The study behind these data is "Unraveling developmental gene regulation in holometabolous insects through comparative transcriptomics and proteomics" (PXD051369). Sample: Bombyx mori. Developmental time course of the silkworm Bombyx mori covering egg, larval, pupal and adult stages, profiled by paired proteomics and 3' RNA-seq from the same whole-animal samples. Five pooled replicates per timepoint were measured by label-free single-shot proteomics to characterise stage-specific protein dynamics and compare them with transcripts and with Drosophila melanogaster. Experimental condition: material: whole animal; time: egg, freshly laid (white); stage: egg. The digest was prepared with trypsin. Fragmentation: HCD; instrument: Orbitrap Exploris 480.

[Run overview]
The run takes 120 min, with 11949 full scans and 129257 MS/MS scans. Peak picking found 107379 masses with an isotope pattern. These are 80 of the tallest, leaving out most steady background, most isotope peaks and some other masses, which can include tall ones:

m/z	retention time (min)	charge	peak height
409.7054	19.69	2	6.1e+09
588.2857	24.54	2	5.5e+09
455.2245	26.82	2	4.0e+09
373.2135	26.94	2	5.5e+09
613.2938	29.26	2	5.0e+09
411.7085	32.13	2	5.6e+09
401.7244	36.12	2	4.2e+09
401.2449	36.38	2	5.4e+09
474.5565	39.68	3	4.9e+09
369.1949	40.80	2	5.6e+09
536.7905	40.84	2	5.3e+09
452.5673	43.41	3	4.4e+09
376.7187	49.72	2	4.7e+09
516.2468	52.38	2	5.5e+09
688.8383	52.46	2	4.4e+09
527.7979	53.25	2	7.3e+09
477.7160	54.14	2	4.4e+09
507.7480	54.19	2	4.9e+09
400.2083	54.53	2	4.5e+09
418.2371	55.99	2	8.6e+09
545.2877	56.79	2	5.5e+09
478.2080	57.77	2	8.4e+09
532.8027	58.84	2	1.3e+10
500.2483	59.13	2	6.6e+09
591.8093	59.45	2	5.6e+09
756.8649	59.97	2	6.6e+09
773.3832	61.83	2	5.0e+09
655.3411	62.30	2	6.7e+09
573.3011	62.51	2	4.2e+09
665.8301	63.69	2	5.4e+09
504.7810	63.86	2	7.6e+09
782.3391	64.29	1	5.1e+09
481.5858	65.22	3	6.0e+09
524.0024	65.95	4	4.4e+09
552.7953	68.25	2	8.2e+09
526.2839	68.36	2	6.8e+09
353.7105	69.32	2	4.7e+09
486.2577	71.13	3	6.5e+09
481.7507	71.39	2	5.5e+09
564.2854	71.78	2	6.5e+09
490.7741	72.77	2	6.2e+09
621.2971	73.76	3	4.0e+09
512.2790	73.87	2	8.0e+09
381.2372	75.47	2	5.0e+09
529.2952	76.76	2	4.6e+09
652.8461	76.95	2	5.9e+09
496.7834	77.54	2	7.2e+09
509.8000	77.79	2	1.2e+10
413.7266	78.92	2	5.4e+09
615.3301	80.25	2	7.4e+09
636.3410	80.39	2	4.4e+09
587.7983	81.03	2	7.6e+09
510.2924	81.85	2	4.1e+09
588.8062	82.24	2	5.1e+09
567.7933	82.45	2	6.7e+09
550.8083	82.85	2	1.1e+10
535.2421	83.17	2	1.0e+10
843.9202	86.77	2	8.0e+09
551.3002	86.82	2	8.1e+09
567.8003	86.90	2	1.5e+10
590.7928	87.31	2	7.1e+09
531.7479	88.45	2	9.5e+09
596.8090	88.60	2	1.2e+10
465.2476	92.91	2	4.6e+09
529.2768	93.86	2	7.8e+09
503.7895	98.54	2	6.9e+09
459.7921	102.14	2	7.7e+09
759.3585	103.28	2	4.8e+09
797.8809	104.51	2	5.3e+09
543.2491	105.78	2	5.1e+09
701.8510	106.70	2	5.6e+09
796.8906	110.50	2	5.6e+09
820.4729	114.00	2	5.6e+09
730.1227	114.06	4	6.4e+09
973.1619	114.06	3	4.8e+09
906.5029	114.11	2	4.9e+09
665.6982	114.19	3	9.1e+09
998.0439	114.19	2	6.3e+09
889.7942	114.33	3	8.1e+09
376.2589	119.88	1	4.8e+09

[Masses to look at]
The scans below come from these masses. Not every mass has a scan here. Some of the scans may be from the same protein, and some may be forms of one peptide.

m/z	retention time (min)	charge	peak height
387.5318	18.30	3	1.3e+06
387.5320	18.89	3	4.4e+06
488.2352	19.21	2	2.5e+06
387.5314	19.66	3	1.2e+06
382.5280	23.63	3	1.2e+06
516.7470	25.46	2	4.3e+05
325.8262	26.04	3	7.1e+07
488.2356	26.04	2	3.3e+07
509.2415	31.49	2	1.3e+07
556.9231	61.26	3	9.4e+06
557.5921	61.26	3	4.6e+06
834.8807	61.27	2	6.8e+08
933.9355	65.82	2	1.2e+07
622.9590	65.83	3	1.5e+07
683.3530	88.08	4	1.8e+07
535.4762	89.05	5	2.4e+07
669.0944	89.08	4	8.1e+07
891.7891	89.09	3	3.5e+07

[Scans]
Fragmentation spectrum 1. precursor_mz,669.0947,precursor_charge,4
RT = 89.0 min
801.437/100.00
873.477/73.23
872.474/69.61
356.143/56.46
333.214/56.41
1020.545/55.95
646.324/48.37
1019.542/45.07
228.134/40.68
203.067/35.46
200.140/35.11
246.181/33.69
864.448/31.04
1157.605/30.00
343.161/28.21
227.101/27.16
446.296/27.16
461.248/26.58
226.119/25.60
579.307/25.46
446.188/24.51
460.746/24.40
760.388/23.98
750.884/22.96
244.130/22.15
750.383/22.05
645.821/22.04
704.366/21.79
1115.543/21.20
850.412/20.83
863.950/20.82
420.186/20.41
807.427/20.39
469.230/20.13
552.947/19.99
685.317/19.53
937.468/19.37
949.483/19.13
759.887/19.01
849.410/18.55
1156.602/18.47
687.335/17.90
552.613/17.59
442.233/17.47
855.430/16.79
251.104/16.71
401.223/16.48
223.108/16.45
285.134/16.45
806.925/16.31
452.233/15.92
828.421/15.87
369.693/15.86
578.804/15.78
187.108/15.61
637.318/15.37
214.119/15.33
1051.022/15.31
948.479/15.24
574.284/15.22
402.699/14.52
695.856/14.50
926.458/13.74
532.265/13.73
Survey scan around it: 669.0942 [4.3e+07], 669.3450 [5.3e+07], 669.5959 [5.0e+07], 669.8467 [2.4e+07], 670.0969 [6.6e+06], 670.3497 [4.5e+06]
Peptide: SDKDKFQVNLDVQHFAPEEISVK, 99%
From: Heat shock protein hsp 19.9 (Hsp19.9, Q5R1P7)
Fragment matches: b_2 = 203.067 | y_2 = 246.181 | y_3 = 333.214 | NLD internal = 343.161 | PEE internal = 356.143 | y_7 2+ = 401.223 | VNLD internal = 442.233 | b_4 = 446.188 | y_4 = 446.296 | PEEI internal = 469.230 | b_5 = 574.284 | y_10 2+ = 578.804 | b_10-H2O 2+ = 579.307 | b_11 2+ = 645.821 | b_13-H2O 2+ = 750.383 | b_13-H2O 2+ iso1 = 750.884 | y_7 = 801.437 | b_7 = 849.410 | y_8 = 872.474 | y_8 iso1 = 873.477 | b_8 = 948.479 | y_9 = 1019.542 | y_9 iso1 = 1020.545 | y_10 = 1156.602 | b_10-H2O = 1157.605

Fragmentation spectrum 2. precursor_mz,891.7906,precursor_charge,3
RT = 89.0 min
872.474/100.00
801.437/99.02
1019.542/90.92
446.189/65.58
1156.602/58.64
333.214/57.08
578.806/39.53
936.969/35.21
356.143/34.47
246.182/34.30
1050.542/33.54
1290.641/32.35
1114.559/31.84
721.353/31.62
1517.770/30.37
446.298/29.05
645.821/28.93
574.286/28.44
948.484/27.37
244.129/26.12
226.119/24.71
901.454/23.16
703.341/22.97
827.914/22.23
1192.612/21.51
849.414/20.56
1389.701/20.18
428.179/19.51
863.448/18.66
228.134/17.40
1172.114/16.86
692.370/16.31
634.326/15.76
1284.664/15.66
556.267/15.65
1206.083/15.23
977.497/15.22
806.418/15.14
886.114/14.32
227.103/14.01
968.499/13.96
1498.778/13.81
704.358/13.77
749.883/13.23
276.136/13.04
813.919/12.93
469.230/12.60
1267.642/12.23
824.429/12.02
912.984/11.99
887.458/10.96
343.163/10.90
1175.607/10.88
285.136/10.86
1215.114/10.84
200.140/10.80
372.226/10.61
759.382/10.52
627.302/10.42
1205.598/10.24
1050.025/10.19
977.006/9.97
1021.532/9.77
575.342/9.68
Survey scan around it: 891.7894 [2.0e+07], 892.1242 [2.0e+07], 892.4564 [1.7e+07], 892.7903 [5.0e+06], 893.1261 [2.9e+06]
The same neutral mass as scan 1, in a different charge state and at about the same time. Shared peaks include that scan's y_2, y_3, y_4, y_7, y_8, y_9, y_10 and y_10 2+.
Peptide: SDKDKFQVNLDVQHFAPEEISVK, 99%
From: Heat shock protein hsp 19.9 (Hsp19.9, Q5R1P7)
Fragment matches: QV-CO internal = 200.140 | PE internal = 227.103 | QV internal = 228.134 | DK internal = 244.129 | y_2 = 246.182 | FQ internal = 276.136 | HF internal = 285.136 | y_3 = 333.214 | NLD internal = 343.163 | KDK internal = 372.226 | b_4-H2O = 428.179 | b_4 = 446.189 | y_4 = 446.298 | PEEI internal = 469.230 | b_5-H2O = 556.267 | b_5 = 574.286 | y_5 = 575.342 | y_10 2+ = 578.806 | y_11-NH3 2+ = 634.326 | b_11 2+ = 645.821 | y_12 2+ = 692.370 | b_6-H2O = 703.341 | b_6 = 721.353 | y_13 2+ = 749.883 | b_13 2+ = 759.382 | y_7 = 801.437 | y_14 2+ = 806.418 | b_14 2+ = 827.914 | b_7 = 849.414 | y_15 2+ = 863.448 | y_8 = 872.474 | prec-NH3 3+ = 886.114 | b_15 2+ = 901.454 | y_16 2+ = 912.984 | b_16 2+ = 936.969 | b_8 = 948.484 | y_17-NH3 2+ = 968.499 | y_17 2+ = 977.006 | y_9 = 1019.542 | b_18 2+ = 1050.025 | y_18 2+ = 1050.542 | y_10 = 1156.602 | y_20 2+ = 1172.114 | b_10 = 1175.607 | b_21-H2O 2+ = 1205.598 | b_21-NH3 2+ = 1206.083 | y_11-NH3 = 1267.642 | y_11 = 1284.664 | b_11 = 1290.641 | b_12 = 1389.701 | b_13 = 1517.770

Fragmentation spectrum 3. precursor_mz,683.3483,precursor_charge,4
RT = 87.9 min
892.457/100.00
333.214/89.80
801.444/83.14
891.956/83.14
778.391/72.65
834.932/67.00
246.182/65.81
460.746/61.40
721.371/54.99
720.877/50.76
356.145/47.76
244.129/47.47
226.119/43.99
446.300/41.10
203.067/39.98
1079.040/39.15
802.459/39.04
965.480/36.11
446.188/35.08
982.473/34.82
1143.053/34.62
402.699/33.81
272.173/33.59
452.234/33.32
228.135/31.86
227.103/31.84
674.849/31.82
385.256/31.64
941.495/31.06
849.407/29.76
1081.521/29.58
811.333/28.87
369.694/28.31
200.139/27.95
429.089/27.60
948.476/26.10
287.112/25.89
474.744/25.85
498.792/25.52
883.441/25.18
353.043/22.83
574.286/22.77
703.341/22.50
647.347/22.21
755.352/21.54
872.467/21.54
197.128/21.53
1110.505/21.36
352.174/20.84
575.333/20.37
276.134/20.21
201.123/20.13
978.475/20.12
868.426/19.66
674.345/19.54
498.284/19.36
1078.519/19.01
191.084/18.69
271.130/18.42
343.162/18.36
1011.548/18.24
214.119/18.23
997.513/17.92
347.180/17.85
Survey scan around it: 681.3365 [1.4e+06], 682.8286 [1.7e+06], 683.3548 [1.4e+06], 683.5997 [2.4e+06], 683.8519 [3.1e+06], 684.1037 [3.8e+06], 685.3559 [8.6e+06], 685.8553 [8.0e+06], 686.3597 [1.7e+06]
Against scan 2, this peptide measures about 57.01 Da heavier. Recurring here: that scan's b_7, b_8, y_2, y_3, y_4, y_5, y_7 and y_8. Shifted by that mass, divided by the ion's charge: scan 2's b_16 2+ to 965.480, b_18 2+ to 1078.519, y_12 2+ to 720.877, y_13 2+ to 778.391, y_14 2+ to 834.932.
Peptide: SDKDKFQVNLDVQH[+57.0215]FAPEEISVK, 70%
From: Heat shock protein hsp 19.9 (Hsp19.9, Q5R1P7), if the peptide is right
Fragment matches: QV-CO internal = 200.139 | IS internal = 201.123 | b_2 = 203.067 | VN internal = 214.119 | PE internal = 227.103 | QV internal = 228.135 | DK internal = 244.129 | y_2 = 246.182 | FQ internal = 276.134 | y_3 = 333.214 | NLD internal = 343.162 | b_6-H2O 2+ = 352.174 | PEE internal = 356.145 | b_4 = 446.188 | y_4 = 446.300 | b_8 2+ = 474.744 | b_5 = 574.286 | y_5 = 575.333 | b_6-H2O = 703.341 | y_12 2+ = 720.877 | y_13 2+ = 778.391 | y_7 = 801.444 | y_14 2+ = 834.932 | b_7 = 849.407 | y_8 = 872.467 | y_15-NH3 2+ = 883.441 | y_15 2+ = 891.956 | y_15 2+ iso1 = 892.457 | y_16 2+ = 941.495 | b_8 = 948.476 | b_16 2+ = 965.480 | b_18 2+ = 1078.519 | y_18 2+ = 1079.040 | b_19 2+ = 1143.053

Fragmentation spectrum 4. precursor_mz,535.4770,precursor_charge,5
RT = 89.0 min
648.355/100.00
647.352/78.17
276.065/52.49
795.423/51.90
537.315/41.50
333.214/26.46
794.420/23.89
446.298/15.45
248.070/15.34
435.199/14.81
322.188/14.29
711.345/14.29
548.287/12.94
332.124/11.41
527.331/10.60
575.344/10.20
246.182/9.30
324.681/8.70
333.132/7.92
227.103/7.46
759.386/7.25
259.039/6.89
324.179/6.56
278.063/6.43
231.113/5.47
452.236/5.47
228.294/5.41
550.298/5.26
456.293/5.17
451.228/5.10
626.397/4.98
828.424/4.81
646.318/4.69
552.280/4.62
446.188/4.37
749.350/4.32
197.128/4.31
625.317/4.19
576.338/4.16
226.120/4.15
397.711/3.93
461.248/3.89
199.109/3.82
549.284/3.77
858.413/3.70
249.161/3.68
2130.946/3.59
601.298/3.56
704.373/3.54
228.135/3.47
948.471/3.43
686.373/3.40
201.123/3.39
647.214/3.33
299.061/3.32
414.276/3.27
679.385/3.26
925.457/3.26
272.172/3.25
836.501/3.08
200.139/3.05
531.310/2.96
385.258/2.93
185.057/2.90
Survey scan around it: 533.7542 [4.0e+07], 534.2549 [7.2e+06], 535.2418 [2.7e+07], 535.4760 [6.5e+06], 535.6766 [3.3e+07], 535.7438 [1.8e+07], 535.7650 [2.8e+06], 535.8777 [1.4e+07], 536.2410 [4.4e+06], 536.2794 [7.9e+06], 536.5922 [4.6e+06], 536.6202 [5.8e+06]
The same neutral mass as scan 1, at another charge and at about the same time. The peaks in common include scan 1's b_4, b_8, y_2, y_3 and y_4.
Peptide: SDKDKFQVNLDVQHFAPEEISVK, 90%
From: Heat shock protein hsp 19.9 (Hsp19.9, Q5R1P7)
Fragment matches: b_2-H2O = 185.057 | y_2 = 246.182 | y_3 = 333.214 | b_4 = 446.188 | y_4 = 446.298 | b_14 3+ = 552.280 | y_5 = 575.344 | b_15 3+ = 601.298 | y_6-H2O = 686.373 | y_6 = 704.373 | b_13 2+ = 759.386 | b_8 = 948.471
Further peaks fit a co-eluting peptide: DC[+57.0215]FPVEFR (2+, m/z 535.24): b_2 = 276.065 | y_2 = 322.188 | y_3 = 451.228 | y_4 = 550.298 | y_5 = 647.352 | y_6 = 794.420

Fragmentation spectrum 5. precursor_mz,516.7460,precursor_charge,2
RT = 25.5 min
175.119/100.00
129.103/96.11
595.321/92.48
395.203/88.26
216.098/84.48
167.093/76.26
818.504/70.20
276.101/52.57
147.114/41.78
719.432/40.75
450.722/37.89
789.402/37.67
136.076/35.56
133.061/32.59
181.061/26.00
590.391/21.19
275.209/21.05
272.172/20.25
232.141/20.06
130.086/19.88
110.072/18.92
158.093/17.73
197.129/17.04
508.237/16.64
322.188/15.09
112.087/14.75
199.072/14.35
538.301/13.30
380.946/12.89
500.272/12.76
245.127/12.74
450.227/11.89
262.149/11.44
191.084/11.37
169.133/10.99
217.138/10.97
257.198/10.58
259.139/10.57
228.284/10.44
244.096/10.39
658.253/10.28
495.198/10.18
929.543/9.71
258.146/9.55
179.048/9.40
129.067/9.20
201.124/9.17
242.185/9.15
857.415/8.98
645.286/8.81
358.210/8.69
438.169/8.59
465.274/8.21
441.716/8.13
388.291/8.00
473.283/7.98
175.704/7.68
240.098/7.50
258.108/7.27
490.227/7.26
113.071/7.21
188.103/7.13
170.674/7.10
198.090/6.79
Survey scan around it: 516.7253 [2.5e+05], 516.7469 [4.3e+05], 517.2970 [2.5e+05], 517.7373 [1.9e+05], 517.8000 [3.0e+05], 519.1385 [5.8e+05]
Peptide: DQH[+57.0215]GYISR, 90%
From: Heat shock protein hsp 19.9 (Hsp19.9, Q5R1P7)
Fragment matches: imm H = 110.072 | imm R-NH3 = 112.087 | imm Y = 136.076 | y_1-NH3 = 158.093 | y_1 = 175.119 | IS internal = 201.124 | a_2 = 216.098 | b_2 = 244.096 | y_2-NH3 = 245.127 | y_2 = 262.149 | y_3-NH3 = 358.210 | y_6 2+ = 395.203 | b_3 = 438.169 | y_7-H2O 2+ = 450.227 | y_7-NH3 2+ = 450.722 | b_4 = 495.198 | prec-NH3 2+ = 508.237 | y_4 = 538.301 | y_5 = 595.321 | b_5 = 658.253 | y_6 = 789.402

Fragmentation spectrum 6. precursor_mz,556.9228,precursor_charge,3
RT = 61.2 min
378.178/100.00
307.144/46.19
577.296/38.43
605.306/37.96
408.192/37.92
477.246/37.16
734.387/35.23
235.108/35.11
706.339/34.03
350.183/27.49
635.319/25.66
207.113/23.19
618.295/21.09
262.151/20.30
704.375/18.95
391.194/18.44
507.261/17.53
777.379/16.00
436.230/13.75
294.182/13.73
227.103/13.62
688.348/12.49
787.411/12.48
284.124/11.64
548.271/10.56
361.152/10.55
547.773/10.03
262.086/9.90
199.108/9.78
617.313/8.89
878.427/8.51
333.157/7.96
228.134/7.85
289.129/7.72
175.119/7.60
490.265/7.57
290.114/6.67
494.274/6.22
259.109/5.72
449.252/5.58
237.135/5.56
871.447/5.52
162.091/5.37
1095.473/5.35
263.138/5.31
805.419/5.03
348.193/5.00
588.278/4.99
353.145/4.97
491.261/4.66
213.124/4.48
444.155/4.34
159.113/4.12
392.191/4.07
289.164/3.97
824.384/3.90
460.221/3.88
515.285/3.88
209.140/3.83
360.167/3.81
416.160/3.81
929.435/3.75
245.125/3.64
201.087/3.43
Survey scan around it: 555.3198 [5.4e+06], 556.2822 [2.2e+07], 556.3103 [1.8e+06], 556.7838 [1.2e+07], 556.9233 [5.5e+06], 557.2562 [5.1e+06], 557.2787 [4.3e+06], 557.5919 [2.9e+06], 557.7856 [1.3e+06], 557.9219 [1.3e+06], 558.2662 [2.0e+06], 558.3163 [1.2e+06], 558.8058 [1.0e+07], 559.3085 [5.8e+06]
Peptide: YALPEGC[+57.0215]TAESVESR, 99%
From: Heat shock protein hsp 19.9 (Hsp19.9, Q5R1P7)
Fragment matches: y_1 = 175.119 | a_2 = 207.113 | b_2 = 235.108 | y_2-NH3 = 245.125 | y_2 = 262.151 | PEG internal = 284.124 | b_3 = 348.193 | y_3 = 391.194 | PEGC[+57.0215] internal = 444.155 | y_4 = 490.265 | y_5 = 577.296 | y_6 = 706.339 | y_7 = 777.379 | y_8 = 878.427 | y_10 = 1095.473

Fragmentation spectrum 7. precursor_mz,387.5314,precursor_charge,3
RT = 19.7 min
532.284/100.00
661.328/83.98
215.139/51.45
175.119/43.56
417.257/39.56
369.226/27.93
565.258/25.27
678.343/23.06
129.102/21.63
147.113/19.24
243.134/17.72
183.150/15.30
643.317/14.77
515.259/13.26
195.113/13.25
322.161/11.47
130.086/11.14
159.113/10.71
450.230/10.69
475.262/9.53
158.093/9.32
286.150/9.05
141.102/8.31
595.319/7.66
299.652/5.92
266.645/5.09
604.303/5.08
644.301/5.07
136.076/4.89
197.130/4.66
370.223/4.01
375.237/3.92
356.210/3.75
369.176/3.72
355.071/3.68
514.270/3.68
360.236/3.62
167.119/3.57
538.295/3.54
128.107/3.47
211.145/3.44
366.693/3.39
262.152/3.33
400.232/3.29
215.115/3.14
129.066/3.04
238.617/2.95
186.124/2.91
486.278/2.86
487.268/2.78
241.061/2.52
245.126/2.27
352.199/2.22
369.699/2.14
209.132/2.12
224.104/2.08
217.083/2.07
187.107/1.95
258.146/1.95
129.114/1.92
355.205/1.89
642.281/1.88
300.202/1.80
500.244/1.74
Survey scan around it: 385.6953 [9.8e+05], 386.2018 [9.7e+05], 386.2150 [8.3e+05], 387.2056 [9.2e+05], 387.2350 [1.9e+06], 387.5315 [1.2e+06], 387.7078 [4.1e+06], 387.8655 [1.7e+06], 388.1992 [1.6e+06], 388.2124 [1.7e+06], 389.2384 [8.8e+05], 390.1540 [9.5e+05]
Peptide: K[+57.0215]DQHGYISR, 20%; KD[+57.0215]QHGYISR, 10%; KDQH[+57.0215]GYISR, 10%
The doubt is over which residue is modified.
From: Heat shock protein hsp 19.9 (Hsp19.9, Q5R1P7), if the peptide is right
Fragment matches for the leading candidate: imm R = 129.114 | imm Y = 136.076 | y_1-NH3 = 158.093 | y_1 = 175.119 | y_2-NH3 = 245.126 | y_2 = 262.152 | y_6 2+ = 366.693 | y_3 = 375.237 | y_4 = 538.295 | y_5 = 595.319

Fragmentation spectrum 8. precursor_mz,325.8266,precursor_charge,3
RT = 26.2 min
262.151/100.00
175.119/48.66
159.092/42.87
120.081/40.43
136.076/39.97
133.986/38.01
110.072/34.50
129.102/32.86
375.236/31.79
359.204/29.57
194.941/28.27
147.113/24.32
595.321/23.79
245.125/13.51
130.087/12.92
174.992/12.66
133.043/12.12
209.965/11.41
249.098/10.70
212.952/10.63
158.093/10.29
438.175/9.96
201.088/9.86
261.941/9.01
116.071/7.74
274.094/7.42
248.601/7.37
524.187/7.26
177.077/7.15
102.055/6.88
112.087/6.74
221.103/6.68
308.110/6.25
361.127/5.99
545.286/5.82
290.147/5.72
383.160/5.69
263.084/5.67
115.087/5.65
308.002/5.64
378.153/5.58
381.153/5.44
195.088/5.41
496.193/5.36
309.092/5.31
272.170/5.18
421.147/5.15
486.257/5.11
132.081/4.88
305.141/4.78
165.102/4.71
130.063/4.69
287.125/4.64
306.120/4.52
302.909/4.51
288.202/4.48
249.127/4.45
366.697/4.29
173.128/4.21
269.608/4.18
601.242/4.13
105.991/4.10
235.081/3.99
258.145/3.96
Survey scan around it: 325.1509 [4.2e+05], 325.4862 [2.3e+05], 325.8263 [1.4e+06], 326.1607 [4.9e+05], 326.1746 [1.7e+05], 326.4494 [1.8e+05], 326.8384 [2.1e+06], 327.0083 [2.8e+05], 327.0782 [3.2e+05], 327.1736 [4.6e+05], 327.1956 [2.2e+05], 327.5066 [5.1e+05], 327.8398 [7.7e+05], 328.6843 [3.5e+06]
Relative to scan 5, this peptide measures about 57.02 Da lighter. The peaks in common include that scan's y_1, y_2 and y_5. Shifted by that mass, divided by the ion's charge: scan 5's b_3 to 381.153, b_4 to 438.175, b_5 to 601.242, y_6 2+ to 366.697.
Peptide: DQHGYISR, 99%
From: Heat shock protein hsp 19.9 (Hsp19.9, Q5R1P7)
Fragment matches: imm H = 110.072 | imm R-NH3 = 112.087 | imm Y = 136.076 | y_1-NH3 = 158.093 | y_1 = 175.119 | y_2-NH3 = 245.125 | y_2 = 262.151 | y_6 2+ = 366.697 | y_3 = 375.236 | b_3 = 381.153 | b_4-NH3 = 421.147 | b_4 = 438.175 | y_5 = 595.321 | b_5 = 601.242

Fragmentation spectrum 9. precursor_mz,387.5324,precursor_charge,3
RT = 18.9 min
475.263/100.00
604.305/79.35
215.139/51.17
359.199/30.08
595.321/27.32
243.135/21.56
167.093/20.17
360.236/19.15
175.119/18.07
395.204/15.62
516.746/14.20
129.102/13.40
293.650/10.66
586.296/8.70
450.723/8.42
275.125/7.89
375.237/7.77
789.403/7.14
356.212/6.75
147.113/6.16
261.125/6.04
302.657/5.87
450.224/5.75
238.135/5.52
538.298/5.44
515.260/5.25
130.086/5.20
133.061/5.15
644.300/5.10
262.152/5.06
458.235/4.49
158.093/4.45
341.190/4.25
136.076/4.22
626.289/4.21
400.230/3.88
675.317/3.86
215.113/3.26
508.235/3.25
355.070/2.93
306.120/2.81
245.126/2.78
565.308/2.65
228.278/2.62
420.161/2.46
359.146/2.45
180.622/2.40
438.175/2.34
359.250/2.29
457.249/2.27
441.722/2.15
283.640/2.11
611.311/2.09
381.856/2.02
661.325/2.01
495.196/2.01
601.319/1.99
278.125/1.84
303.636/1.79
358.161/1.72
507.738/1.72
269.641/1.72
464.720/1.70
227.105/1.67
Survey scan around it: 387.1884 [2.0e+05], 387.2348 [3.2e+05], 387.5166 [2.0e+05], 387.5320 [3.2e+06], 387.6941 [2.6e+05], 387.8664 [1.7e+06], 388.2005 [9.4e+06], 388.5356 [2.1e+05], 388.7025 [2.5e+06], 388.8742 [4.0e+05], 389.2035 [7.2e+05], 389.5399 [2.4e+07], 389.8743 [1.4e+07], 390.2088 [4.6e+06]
Compared with scan 5, the neutral mass is about 128.10 Da heavier. Shared peaks include scan 5's y_1, y_2, y_4, y_5, y_6 and y_6 2+.
Peptide: KDQH[+57.0215]GYISR, 90%
From: Heat shock protein hsp 19.9 (Hsp19.9, Q5R1P7)
Fragment matches: imm Y = 136.076 | y_1-NH3 = 158.093 | y_1 = 175.119 | b_2-NH3 = 227.105 | y_2-NH3 = 245.126 | y_2 = 262.152 | b_4-NH3 2+ = 275.125 | b_4 2+ = 283.640 | b_5-NH3 2+ = 303.636 | y_3 = 375.237 | prec-NH3 3+ = 381.856 | y_6 2+ = 395.204 | DQH[+57.0215] internal = 438.175 | b_7 2+ = 450.224 | y_7-NH3 2+ = 450.723 | DQH[+57.0215]G internal = 495.196 | y_8-H2O 2+ = 507.738 | y_8-NH3 2+ = 508.235 | y_8 2+ = 516.746 | y_4 = 538.298 | y_5 = 595.321 | y_6 = 789.403

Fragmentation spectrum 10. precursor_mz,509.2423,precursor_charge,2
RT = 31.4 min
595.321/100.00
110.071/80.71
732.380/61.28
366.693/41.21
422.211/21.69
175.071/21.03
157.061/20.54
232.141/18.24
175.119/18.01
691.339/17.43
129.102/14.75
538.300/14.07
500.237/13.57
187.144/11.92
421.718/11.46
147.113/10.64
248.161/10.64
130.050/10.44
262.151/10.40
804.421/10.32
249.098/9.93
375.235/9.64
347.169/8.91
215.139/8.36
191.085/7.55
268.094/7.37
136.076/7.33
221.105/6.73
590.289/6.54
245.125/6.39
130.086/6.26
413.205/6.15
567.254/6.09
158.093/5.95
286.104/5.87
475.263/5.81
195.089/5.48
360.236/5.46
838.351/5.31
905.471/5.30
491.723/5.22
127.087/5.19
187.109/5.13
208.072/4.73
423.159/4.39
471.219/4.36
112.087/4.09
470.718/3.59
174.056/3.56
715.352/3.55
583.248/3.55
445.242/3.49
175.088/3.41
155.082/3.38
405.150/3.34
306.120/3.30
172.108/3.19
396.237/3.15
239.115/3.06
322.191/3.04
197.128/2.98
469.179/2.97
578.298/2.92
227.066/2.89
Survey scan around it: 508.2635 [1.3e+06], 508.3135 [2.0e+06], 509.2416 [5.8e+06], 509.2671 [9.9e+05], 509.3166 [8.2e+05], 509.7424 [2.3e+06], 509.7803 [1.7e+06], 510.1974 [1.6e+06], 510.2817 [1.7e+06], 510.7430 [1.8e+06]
Against scan 5, the neutral mass is about 15.01 Da lighter. The peaks in common include scan 5's y_1, y_2, y_4 and y_5. Moved by the same mass: that scan's b_3 to 423.159.
Peptide: [+42.0106]-DQHGYISR, 80%
From: Heat shock protein hsp 19.9 (Hsp19.9, Q5R1P7), if the peptide is right
Fragment matches: imm H = 110.071 | imm R-NH3 = 112.087 | a_1 = 130.050 | imm Y = 136.076 | y_1-NH3 = 158.093 | y_1 = 175.119 | HG internal = 195.089 | y_2-NH3 = 245.125 | y_2 = 262.151 | b_2-H2O = 268.094 | b_2 = 286.104 | y_6 2+ = 366.693 | y_3 = 375.235 | b_3-H2O = 405.150 | y_7-H2O 2+ = 421.718 | y_7-NH3 2+ = 422.211 | b_3 = 423.159 | prec-H2O 2+ = 500.237 | y_4 = 538.300 | y_5-NH3 = 578.298 | y_5 = 595.321 | y_6-NH3 = 715.352 | y_6 = 732.380

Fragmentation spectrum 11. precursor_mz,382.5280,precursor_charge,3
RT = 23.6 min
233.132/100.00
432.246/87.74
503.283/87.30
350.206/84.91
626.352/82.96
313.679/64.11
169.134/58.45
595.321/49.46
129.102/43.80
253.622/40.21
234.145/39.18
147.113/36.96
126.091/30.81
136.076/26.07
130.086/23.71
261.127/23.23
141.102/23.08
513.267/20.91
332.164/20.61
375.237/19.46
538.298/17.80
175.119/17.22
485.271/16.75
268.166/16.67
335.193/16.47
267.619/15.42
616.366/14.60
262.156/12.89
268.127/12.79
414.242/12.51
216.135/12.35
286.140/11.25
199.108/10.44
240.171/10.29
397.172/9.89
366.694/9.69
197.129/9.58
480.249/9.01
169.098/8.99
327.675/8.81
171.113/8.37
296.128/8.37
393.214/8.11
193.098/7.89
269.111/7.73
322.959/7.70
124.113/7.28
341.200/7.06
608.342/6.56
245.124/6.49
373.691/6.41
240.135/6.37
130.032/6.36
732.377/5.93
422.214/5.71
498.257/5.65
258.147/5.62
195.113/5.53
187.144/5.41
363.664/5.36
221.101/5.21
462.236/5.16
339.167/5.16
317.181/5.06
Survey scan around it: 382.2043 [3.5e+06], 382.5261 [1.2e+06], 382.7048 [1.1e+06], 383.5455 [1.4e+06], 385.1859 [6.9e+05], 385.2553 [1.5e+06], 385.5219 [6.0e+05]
Compared with scan 9, this peptide measures about 15.01 Da lighter. Shared peaks include scan 9's y_1, y_3, y_4 and y_5.
Peptide: [+42.0106]-KDQHGYISR, 50%
From: Heat shock protein hsp 19.9 (Hsp19.9, Q5R1P7), if the peptide is right
Fragment matches: imm Y = 136.076 | b_1 = 171.113 | y_1 = 175.119 | y_2-NH3 = 245.124 | a_2 = 258.147 | b_4-NH3 2+ = 267.619 | b_2-H2O = 268.127 | b_2-NH3 = 269.111 | b_2 = 286.140 | b_5-NH3 2+ = 296.128 | y_6 2+ = 366.694 | y_3 = 375.237 | b_3-NH3 = 397.172 | y_7-NH3 2+ = 422.214 | y_4 = 538.298 | y_5 = 595.321 | y_6 = 732.377

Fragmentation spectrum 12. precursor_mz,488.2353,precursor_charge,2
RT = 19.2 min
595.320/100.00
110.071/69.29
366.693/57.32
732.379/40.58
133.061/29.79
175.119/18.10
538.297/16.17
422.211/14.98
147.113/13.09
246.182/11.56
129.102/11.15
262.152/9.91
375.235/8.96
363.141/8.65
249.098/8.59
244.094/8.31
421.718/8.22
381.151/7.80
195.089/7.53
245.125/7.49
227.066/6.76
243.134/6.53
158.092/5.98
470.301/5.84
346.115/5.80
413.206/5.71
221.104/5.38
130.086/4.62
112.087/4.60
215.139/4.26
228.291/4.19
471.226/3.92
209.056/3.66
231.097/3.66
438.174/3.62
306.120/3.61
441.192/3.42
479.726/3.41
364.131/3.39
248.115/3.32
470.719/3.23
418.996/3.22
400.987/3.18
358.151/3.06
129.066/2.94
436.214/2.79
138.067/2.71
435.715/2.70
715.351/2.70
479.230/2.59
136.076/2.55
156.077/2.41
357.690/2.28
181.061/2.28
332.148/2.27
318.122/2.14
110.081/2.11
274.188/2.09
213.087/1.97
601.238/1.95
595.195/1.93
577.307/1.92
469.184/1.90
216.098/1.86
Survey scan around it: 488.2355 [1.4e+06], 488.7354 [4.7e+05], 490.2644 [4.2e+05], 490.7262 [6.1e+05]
Same neutral mass as scan 8, in a different charge state, but 7 min earlier. The peaks in common include scan 8's b_3, b_4, b_5, y_1, y_2, y_3, y_5 and y_6 2+.
Peptide: DQHGYISR, 99%
From: Heat shock protein hsp 19.9 (Hsp19.9, Q5R1P7)
Fragment matches: imm H = 110.071 | imm R-NH3 = 112.087 | imm Y = 136.076 | y_1-NH3 = 158.092 | y_1 = 175.119 | HG internal = 195.089 | a_2 = 216.098 | b_2-NH3 = 227.066 | b_2 = 244.094 | y_2-NH3 = 245.125 | y_2 = 262.152 | y_6-H2O 2+ = 357.690 | HGY internal = 358.151 | b_3-H2O = 363.141 | y_6 2+ = 366.693 | y_3 = 375.235 | b_3 = 381.151 | y_7-H2O 2+ = 421.718 | y_7-NH3 2+ = 422.211 | b_4 = 438.174 | prec-H2O 2+ = 479.230 | prec-NH3 2+ = 479.726 | y_4 = 538.297 | y_5-H2O = 577.307 | y_5 = 595.320 | b_5 = 601.238 | y_6-NH3 = 715.351 | y_6 = 732.379

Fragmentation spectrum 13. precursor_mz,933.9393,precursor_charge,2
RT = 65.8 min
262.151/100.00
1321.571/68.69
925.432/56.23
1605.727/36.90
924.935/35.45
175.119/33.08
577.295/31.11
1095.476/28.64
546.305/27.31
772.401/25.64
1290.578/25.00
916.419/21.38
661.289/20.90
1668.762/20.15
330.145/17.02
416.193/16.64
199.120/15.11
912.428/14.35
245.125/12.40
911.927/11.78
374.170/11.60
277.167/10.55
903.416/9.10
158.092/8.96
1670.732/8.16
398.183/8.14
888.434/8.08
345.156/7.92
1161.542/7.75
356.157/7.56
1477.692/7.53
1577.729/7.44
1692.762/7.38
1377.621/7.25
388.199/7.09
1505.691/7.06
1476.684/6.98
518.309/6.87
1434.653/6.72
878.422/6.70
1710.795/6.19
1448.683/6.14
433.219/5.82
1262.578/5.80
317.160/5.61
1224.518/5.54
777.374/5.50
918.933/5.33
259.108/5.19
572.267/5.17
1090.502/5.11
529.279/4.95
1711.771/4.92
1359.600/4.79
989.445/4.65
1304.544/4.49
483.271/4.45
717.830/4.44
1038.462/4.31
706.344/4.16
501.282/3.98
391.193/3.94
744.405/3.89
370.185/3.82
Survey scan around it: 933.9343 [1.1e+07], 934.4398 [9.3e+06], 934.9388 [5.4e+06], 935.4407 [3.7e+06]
Against scan 6, this peptide measures about 198.12 Da heavier. Recurring here: that scan's y_1, y_2, y_3, y_5, y_6, y_7, y_8 and y_10. Moved by the same mass: that scan's b_2 to 433.219 (b_3 here), b_3 to 546.305 (b_4 here).
Peptide: [+42.0106]-RYALPEGC[+57.0215]TAESVESR, 90%
From: Heat shock protein hsp 19.9 (Hsp19.9, Q5R1P7)
Fragment matches: y_1-NH3 = 158.092 | y_1 = 175.119 | b_1 = 199.120 | y_2-NH3 = 245.125 | y_2 = 262.151 | b_2-NH3 = 345.156 | y_3-NH3 = 374.170 | y_3 = 391.193 | b_3-NH3 = 416.193 | b_3 = 433.219 | a_4 = 518.309 | b_4-NH3 = 529.279 | b_4 = 546.305 | b_10-H2O 2+ = 572.267 | y_5 = 577.295 | y_12 2+ = 661.289 | y_6 = 706.344 | y_13 2+ = 717.830 | a_6 = 744.405 | b_6 = 772.401 | y_7 = 777.374 | y_8 = 878.422 | prec-H2O 2+ = 924.935 | prec-NH3 2+ = 925.432 | b_8 = 989.445 | y_9 = 1038.462 | b_9 = 1090.502 | y_10 = 1095.476 | b_10 = 1161.542 | y_11 = 1224.518 | a_11 = 1262.578 | b_11 = 1290.578 | y_12-NH3 = 1304.544 | y_12 = 1321.571 | b_12-H2O = 1359.600 | b_12 = 1377.621 | y_13 = 1434.653 | a_13 = 1448.683 | b_13 = 1476.684 | b_13 iso1 = 1477.692 | y_14 = 1505.691 | a_14 = 1577.729 | b_14 = 1605.727 | y_15 = 1668.762 | b_15 = 1692.762

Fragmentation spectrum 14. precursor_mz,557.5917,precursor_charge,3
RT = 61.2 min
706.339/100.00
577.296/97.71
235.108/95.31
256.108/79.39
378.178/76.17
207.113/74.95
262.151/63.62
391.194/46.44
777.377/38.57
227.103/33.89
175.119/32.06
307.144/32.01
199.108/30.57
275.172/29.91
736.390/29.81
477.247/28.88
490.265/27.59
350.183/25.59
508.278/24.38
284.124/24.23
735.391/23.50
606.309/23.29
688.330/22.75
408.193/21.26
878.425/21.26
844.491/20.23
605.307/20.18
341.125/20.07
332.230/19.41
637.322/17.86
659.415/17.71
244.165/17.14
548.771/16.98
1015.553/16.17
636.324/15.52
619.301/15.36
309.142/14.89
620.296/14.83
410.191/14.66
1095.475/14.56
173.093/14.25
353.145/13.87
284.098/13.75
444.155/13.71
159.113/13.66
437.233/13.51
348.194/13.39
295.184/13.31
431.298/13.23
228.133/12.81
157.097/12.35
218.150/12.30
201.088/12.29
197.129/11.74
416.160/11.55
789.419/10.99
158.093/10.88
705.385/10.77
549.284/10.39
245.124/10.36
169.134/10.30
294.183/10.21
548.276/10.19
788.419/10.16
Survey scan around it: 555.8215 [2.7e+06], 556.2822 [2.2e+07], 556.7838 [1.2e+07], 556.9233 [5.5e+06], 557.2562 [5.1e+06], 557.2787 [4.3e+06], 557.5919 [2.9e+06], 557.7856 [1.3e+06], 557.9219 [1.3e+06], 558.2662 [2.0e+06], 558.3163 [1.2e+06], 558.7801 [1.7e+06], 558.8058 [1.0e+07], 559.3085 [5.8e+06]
Peptide: YALPEGC[+57.0215]TAESVESR via the M+2 peak, 99%
From: Heat shock protein hsp 19.9 (Hsp19.9, Q5R1P7)
Fragment matches: y_1-NH3 = 158.093 | TA internal = 173.093 | y_1 = 175.119 | PE-CO internal = 199.108 | AE internal = 201.088 | a_2 = 207.113 | PE internal = 227.103 | b_2 = 235.108 | y_2-NH3 = 245.124 | y_2 = 262.151 | PEG internal = 284.124 | b_3 = 348.194 | y_3 = 391.194 | PEGC[+57.0215] internal = 444.155 | y_4 = 490.265 | y_5 = 577.296 | y_6-H2O = 688.330 | y_6 = 706.339 | y_7 = 777.377 | y_8 = 878.425 | y_10 = 1095.475

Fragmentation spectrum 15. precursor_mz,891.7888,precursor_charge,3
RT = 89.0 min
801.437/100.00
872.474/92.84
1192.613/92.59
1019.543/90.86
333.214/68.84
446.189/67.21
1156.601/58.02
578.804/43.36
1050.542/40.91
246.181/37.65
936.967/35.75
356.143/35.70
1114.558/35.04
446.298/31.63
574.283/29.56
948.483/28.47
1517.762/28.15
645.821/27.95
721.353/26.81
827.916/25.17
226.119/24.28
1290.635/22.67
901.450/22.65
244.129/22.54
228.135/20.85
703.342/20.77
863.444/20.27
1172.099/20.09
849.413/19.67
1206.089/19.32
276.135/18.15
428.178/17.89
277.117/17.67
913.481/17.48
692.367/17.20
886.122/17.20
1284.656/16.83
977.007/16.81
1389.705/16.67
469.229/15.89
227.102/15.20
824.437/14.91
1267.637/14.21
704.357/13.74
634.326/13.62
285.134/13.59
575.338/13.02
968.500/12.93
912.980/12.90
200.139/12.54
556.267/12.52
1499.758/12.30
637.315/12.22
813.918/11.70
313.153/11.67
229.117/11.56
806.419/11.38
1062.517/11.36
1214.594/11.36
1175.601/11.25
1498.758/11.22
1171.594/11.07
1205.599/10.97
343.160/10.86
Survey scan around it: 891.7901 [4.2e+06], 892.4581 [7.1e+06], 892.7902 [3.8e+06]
Same neutral mass as scan 4, in a different charge state and at about the same time. Recurring here: scan 4's b_4, b_8, y_2, y_3, y_4 and y_5.
Peptide: SDKDKFQVNLDVQHFAPEEISVK, 99%
From: Heat shock protein hsp 19.9 (Hsp19.9, Q5R1P7)
Fragment matches: QV-CO internal = 200.139 | PE internal = 227.102 | QV internal = 228.135 | LD internal = 229.117 | DK internal = 244.129 | y_2 = 246.181 | FQ internal = 276.135 | HF internal = 285.134 | b_3-H2O = 313.153 | y_3 = 333.214 | NLD internal = 343.160 | PEE internal = 356.143 | b_4-H2O = 428.178 | b_4 = 446.189 | y_4 = 446.298 | PEEI internal = 469.229 | b_5 = 574.283 | y_5 = 575.338 | y_10 2+ = 578.804 | y_11-NH3 2+ = 634.326 | b_11 2+ = 645.821 | y_12 2+ = 692.367 | b_6-H2O = 703.342 | b_6 = 721.353 | y_7 = 801.437 | y_14 2+ = 806.419 | y_21 3+ = 824.437 | b_14 2+ = 827.916 | b_7 = 849.413 | y_15 2+ = 863.444 | y_8 = 872.474 | prec-NH3 3+ = 886.122 | b_15 2+ = 901.450 | y_16 2+ = 912.980 | y_16 2+ iso1 = 913.481 | b_16 2+ = 936.967 | b_8 = 948.483 | y_17-NH3 2+ = 968.500 | y_17 2+ = 977.007 | y_9 = 1019.543 | y_18 2+ = 1050.542 | b_9 = 1062.517 | y_10 = 1156.601 | y_20 2+ = 1172.099 | b_10 = 1175.601 | b_21-H2O 2+ = 1205.599 | b_21-NH3 2+ = 1206.089 | b_21 2+ = 1214.594 | y_11-NH3 = 1267.637 | y_11 = 1284.656 | b_11 = 1290.635 | b_12 = 1389.705 | y_13 = 1498.758 | b_13-H2O = 1499.758 | b_13 = 1517.762

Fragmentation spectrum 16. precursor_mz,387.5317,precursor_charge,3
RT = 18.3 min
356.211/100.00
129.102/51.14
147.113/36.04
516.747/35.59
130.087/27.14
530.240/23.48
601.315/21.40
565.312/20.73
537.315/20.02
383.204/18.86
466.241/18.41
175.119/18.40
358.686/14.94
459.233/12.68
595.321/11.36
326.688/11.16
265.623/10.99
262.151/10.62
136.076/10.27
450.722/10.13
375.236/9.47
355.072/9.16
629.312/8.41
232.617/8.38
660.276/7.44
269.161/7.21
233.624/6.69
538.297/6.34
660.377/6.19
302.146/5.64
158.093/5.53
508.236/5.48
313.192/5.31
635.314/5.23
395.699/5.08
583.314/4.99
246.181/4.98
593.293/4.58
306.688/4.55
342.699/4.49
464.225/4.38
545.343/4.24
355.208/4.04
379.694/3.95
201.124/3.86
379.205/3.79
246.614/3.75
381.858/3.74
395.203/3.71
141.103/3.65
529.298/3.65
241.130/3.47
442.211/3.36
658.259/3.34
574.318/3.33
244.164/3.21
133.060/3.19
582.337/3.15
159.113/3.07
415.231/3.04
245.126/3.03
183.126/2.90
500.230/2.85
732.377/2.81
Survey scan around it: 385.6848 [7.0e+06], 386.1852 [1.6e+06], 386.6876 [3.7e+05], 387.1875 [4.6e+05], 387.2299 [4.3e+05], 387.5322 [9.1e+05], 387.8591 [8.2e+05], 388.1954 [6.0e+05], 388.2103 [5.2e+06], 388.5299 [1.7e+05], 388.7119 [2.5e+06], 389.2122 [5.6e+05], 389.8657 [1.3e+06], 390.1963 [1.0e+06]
Same precursor as scan 9. Recurring here: that scan's y_1, y_2, y_3, y_4, y_5, y_6 2+ and y_8 2+.
Peptide: KDQH[+57.0215]GYISR, 70%
From: Heat shock protein hsp 19.9 (Hsp19.9, Q5R1P7), if the peptide is right
Fragment matches: imm Y = 136.076 | y_1-NH3 = 158.093 | y_1 = 175.119 | y_2-NH3 = 245.126 | y_2 = 262.151 | y_3 = 375.236 | prec-NH3 3+ = 381.858 | y_6 2+ = 395.203 | y_7-NH3 2+ = 450.722 | y_7 2+ = 459.233 | y_8-NH3 2+ = 508.236 | y_8 2+ = 516.747 | y_4 = 538.297 | y_5 = 595.321

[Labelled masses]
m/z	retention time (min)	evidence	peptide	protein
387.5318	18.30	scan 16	KDQH[+57.0215]GYISR (uncertain)	Hsp19.9, if the peptide is right
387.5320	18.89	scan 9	KDQH[+57.0215]GYISR	Hsp19.9
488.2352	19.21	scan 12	DQHGYISR	Hsp19.9
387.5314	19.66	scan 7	K[+57.0215]DQHGYISR (only a guess)	Hsp19.9, if the peptide is right
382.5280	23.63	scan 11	[+42.0106]-KDQHGYISR (uncertain)	Hsp19.9, if the peptide is right
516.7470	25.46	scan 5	DQH[+57.0215]GYISR	Hsp19.9
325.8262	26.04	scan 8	DQHGYISR	Hsp19.9
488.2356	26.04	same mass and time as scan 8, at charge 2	DQHGYISR	Hsp19.9
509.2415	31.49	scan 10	[+42.0106]-DQHGYISR (uncertain)	Hsp19.9, if the peptide is right
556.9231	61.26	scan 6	YALPEGC[+57.0215]TAESVESR	Hsp19.9
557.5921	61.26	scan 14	YALPEGC[+57.0215]TAESVESR via the M+2 peak	Hsp19.9
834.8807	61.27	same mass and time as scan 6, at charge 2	YALPEGC[+57.0215]TAESVESR	Hsp19.9
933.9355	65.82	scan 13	[+42.0106]-RYALPEGC[+57.0215]TAESVESR	Hsp19.9
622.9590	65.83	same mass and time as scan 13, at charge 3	[+42.0106]-RYALPEGC[+57.0215]TAESVESR	Hsp19.9
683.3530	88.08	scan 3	SDKDKFQVNLDVQH[+57.0215]FAPEEISVK (uncertain)	Hsp19.9, if the peptide is right
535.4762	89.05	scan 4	SDKDKFQVNLDVQHFAPEEISVK	Hsp19.9
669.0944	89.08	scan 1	SDKDKFQVNLDVQHFAPEEISVK	Hsp19.9
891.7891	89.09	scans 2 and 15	SDKDKFQVNLDVQHFAPEEISVK	Hsp19.9

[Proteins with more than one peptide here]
- Scans 1, 2, 4, 5, 6, 8, 9, 12, 13, 14 and 15: 5 peptides of Heat shock protein hsp 19.9 (Hsp19.9, Q5R1P7). These scans cover residues 65-87, 103-111 and 116-131 of its 177 residues. Scans 3, 7, 10, 11 and 16 may belong here too.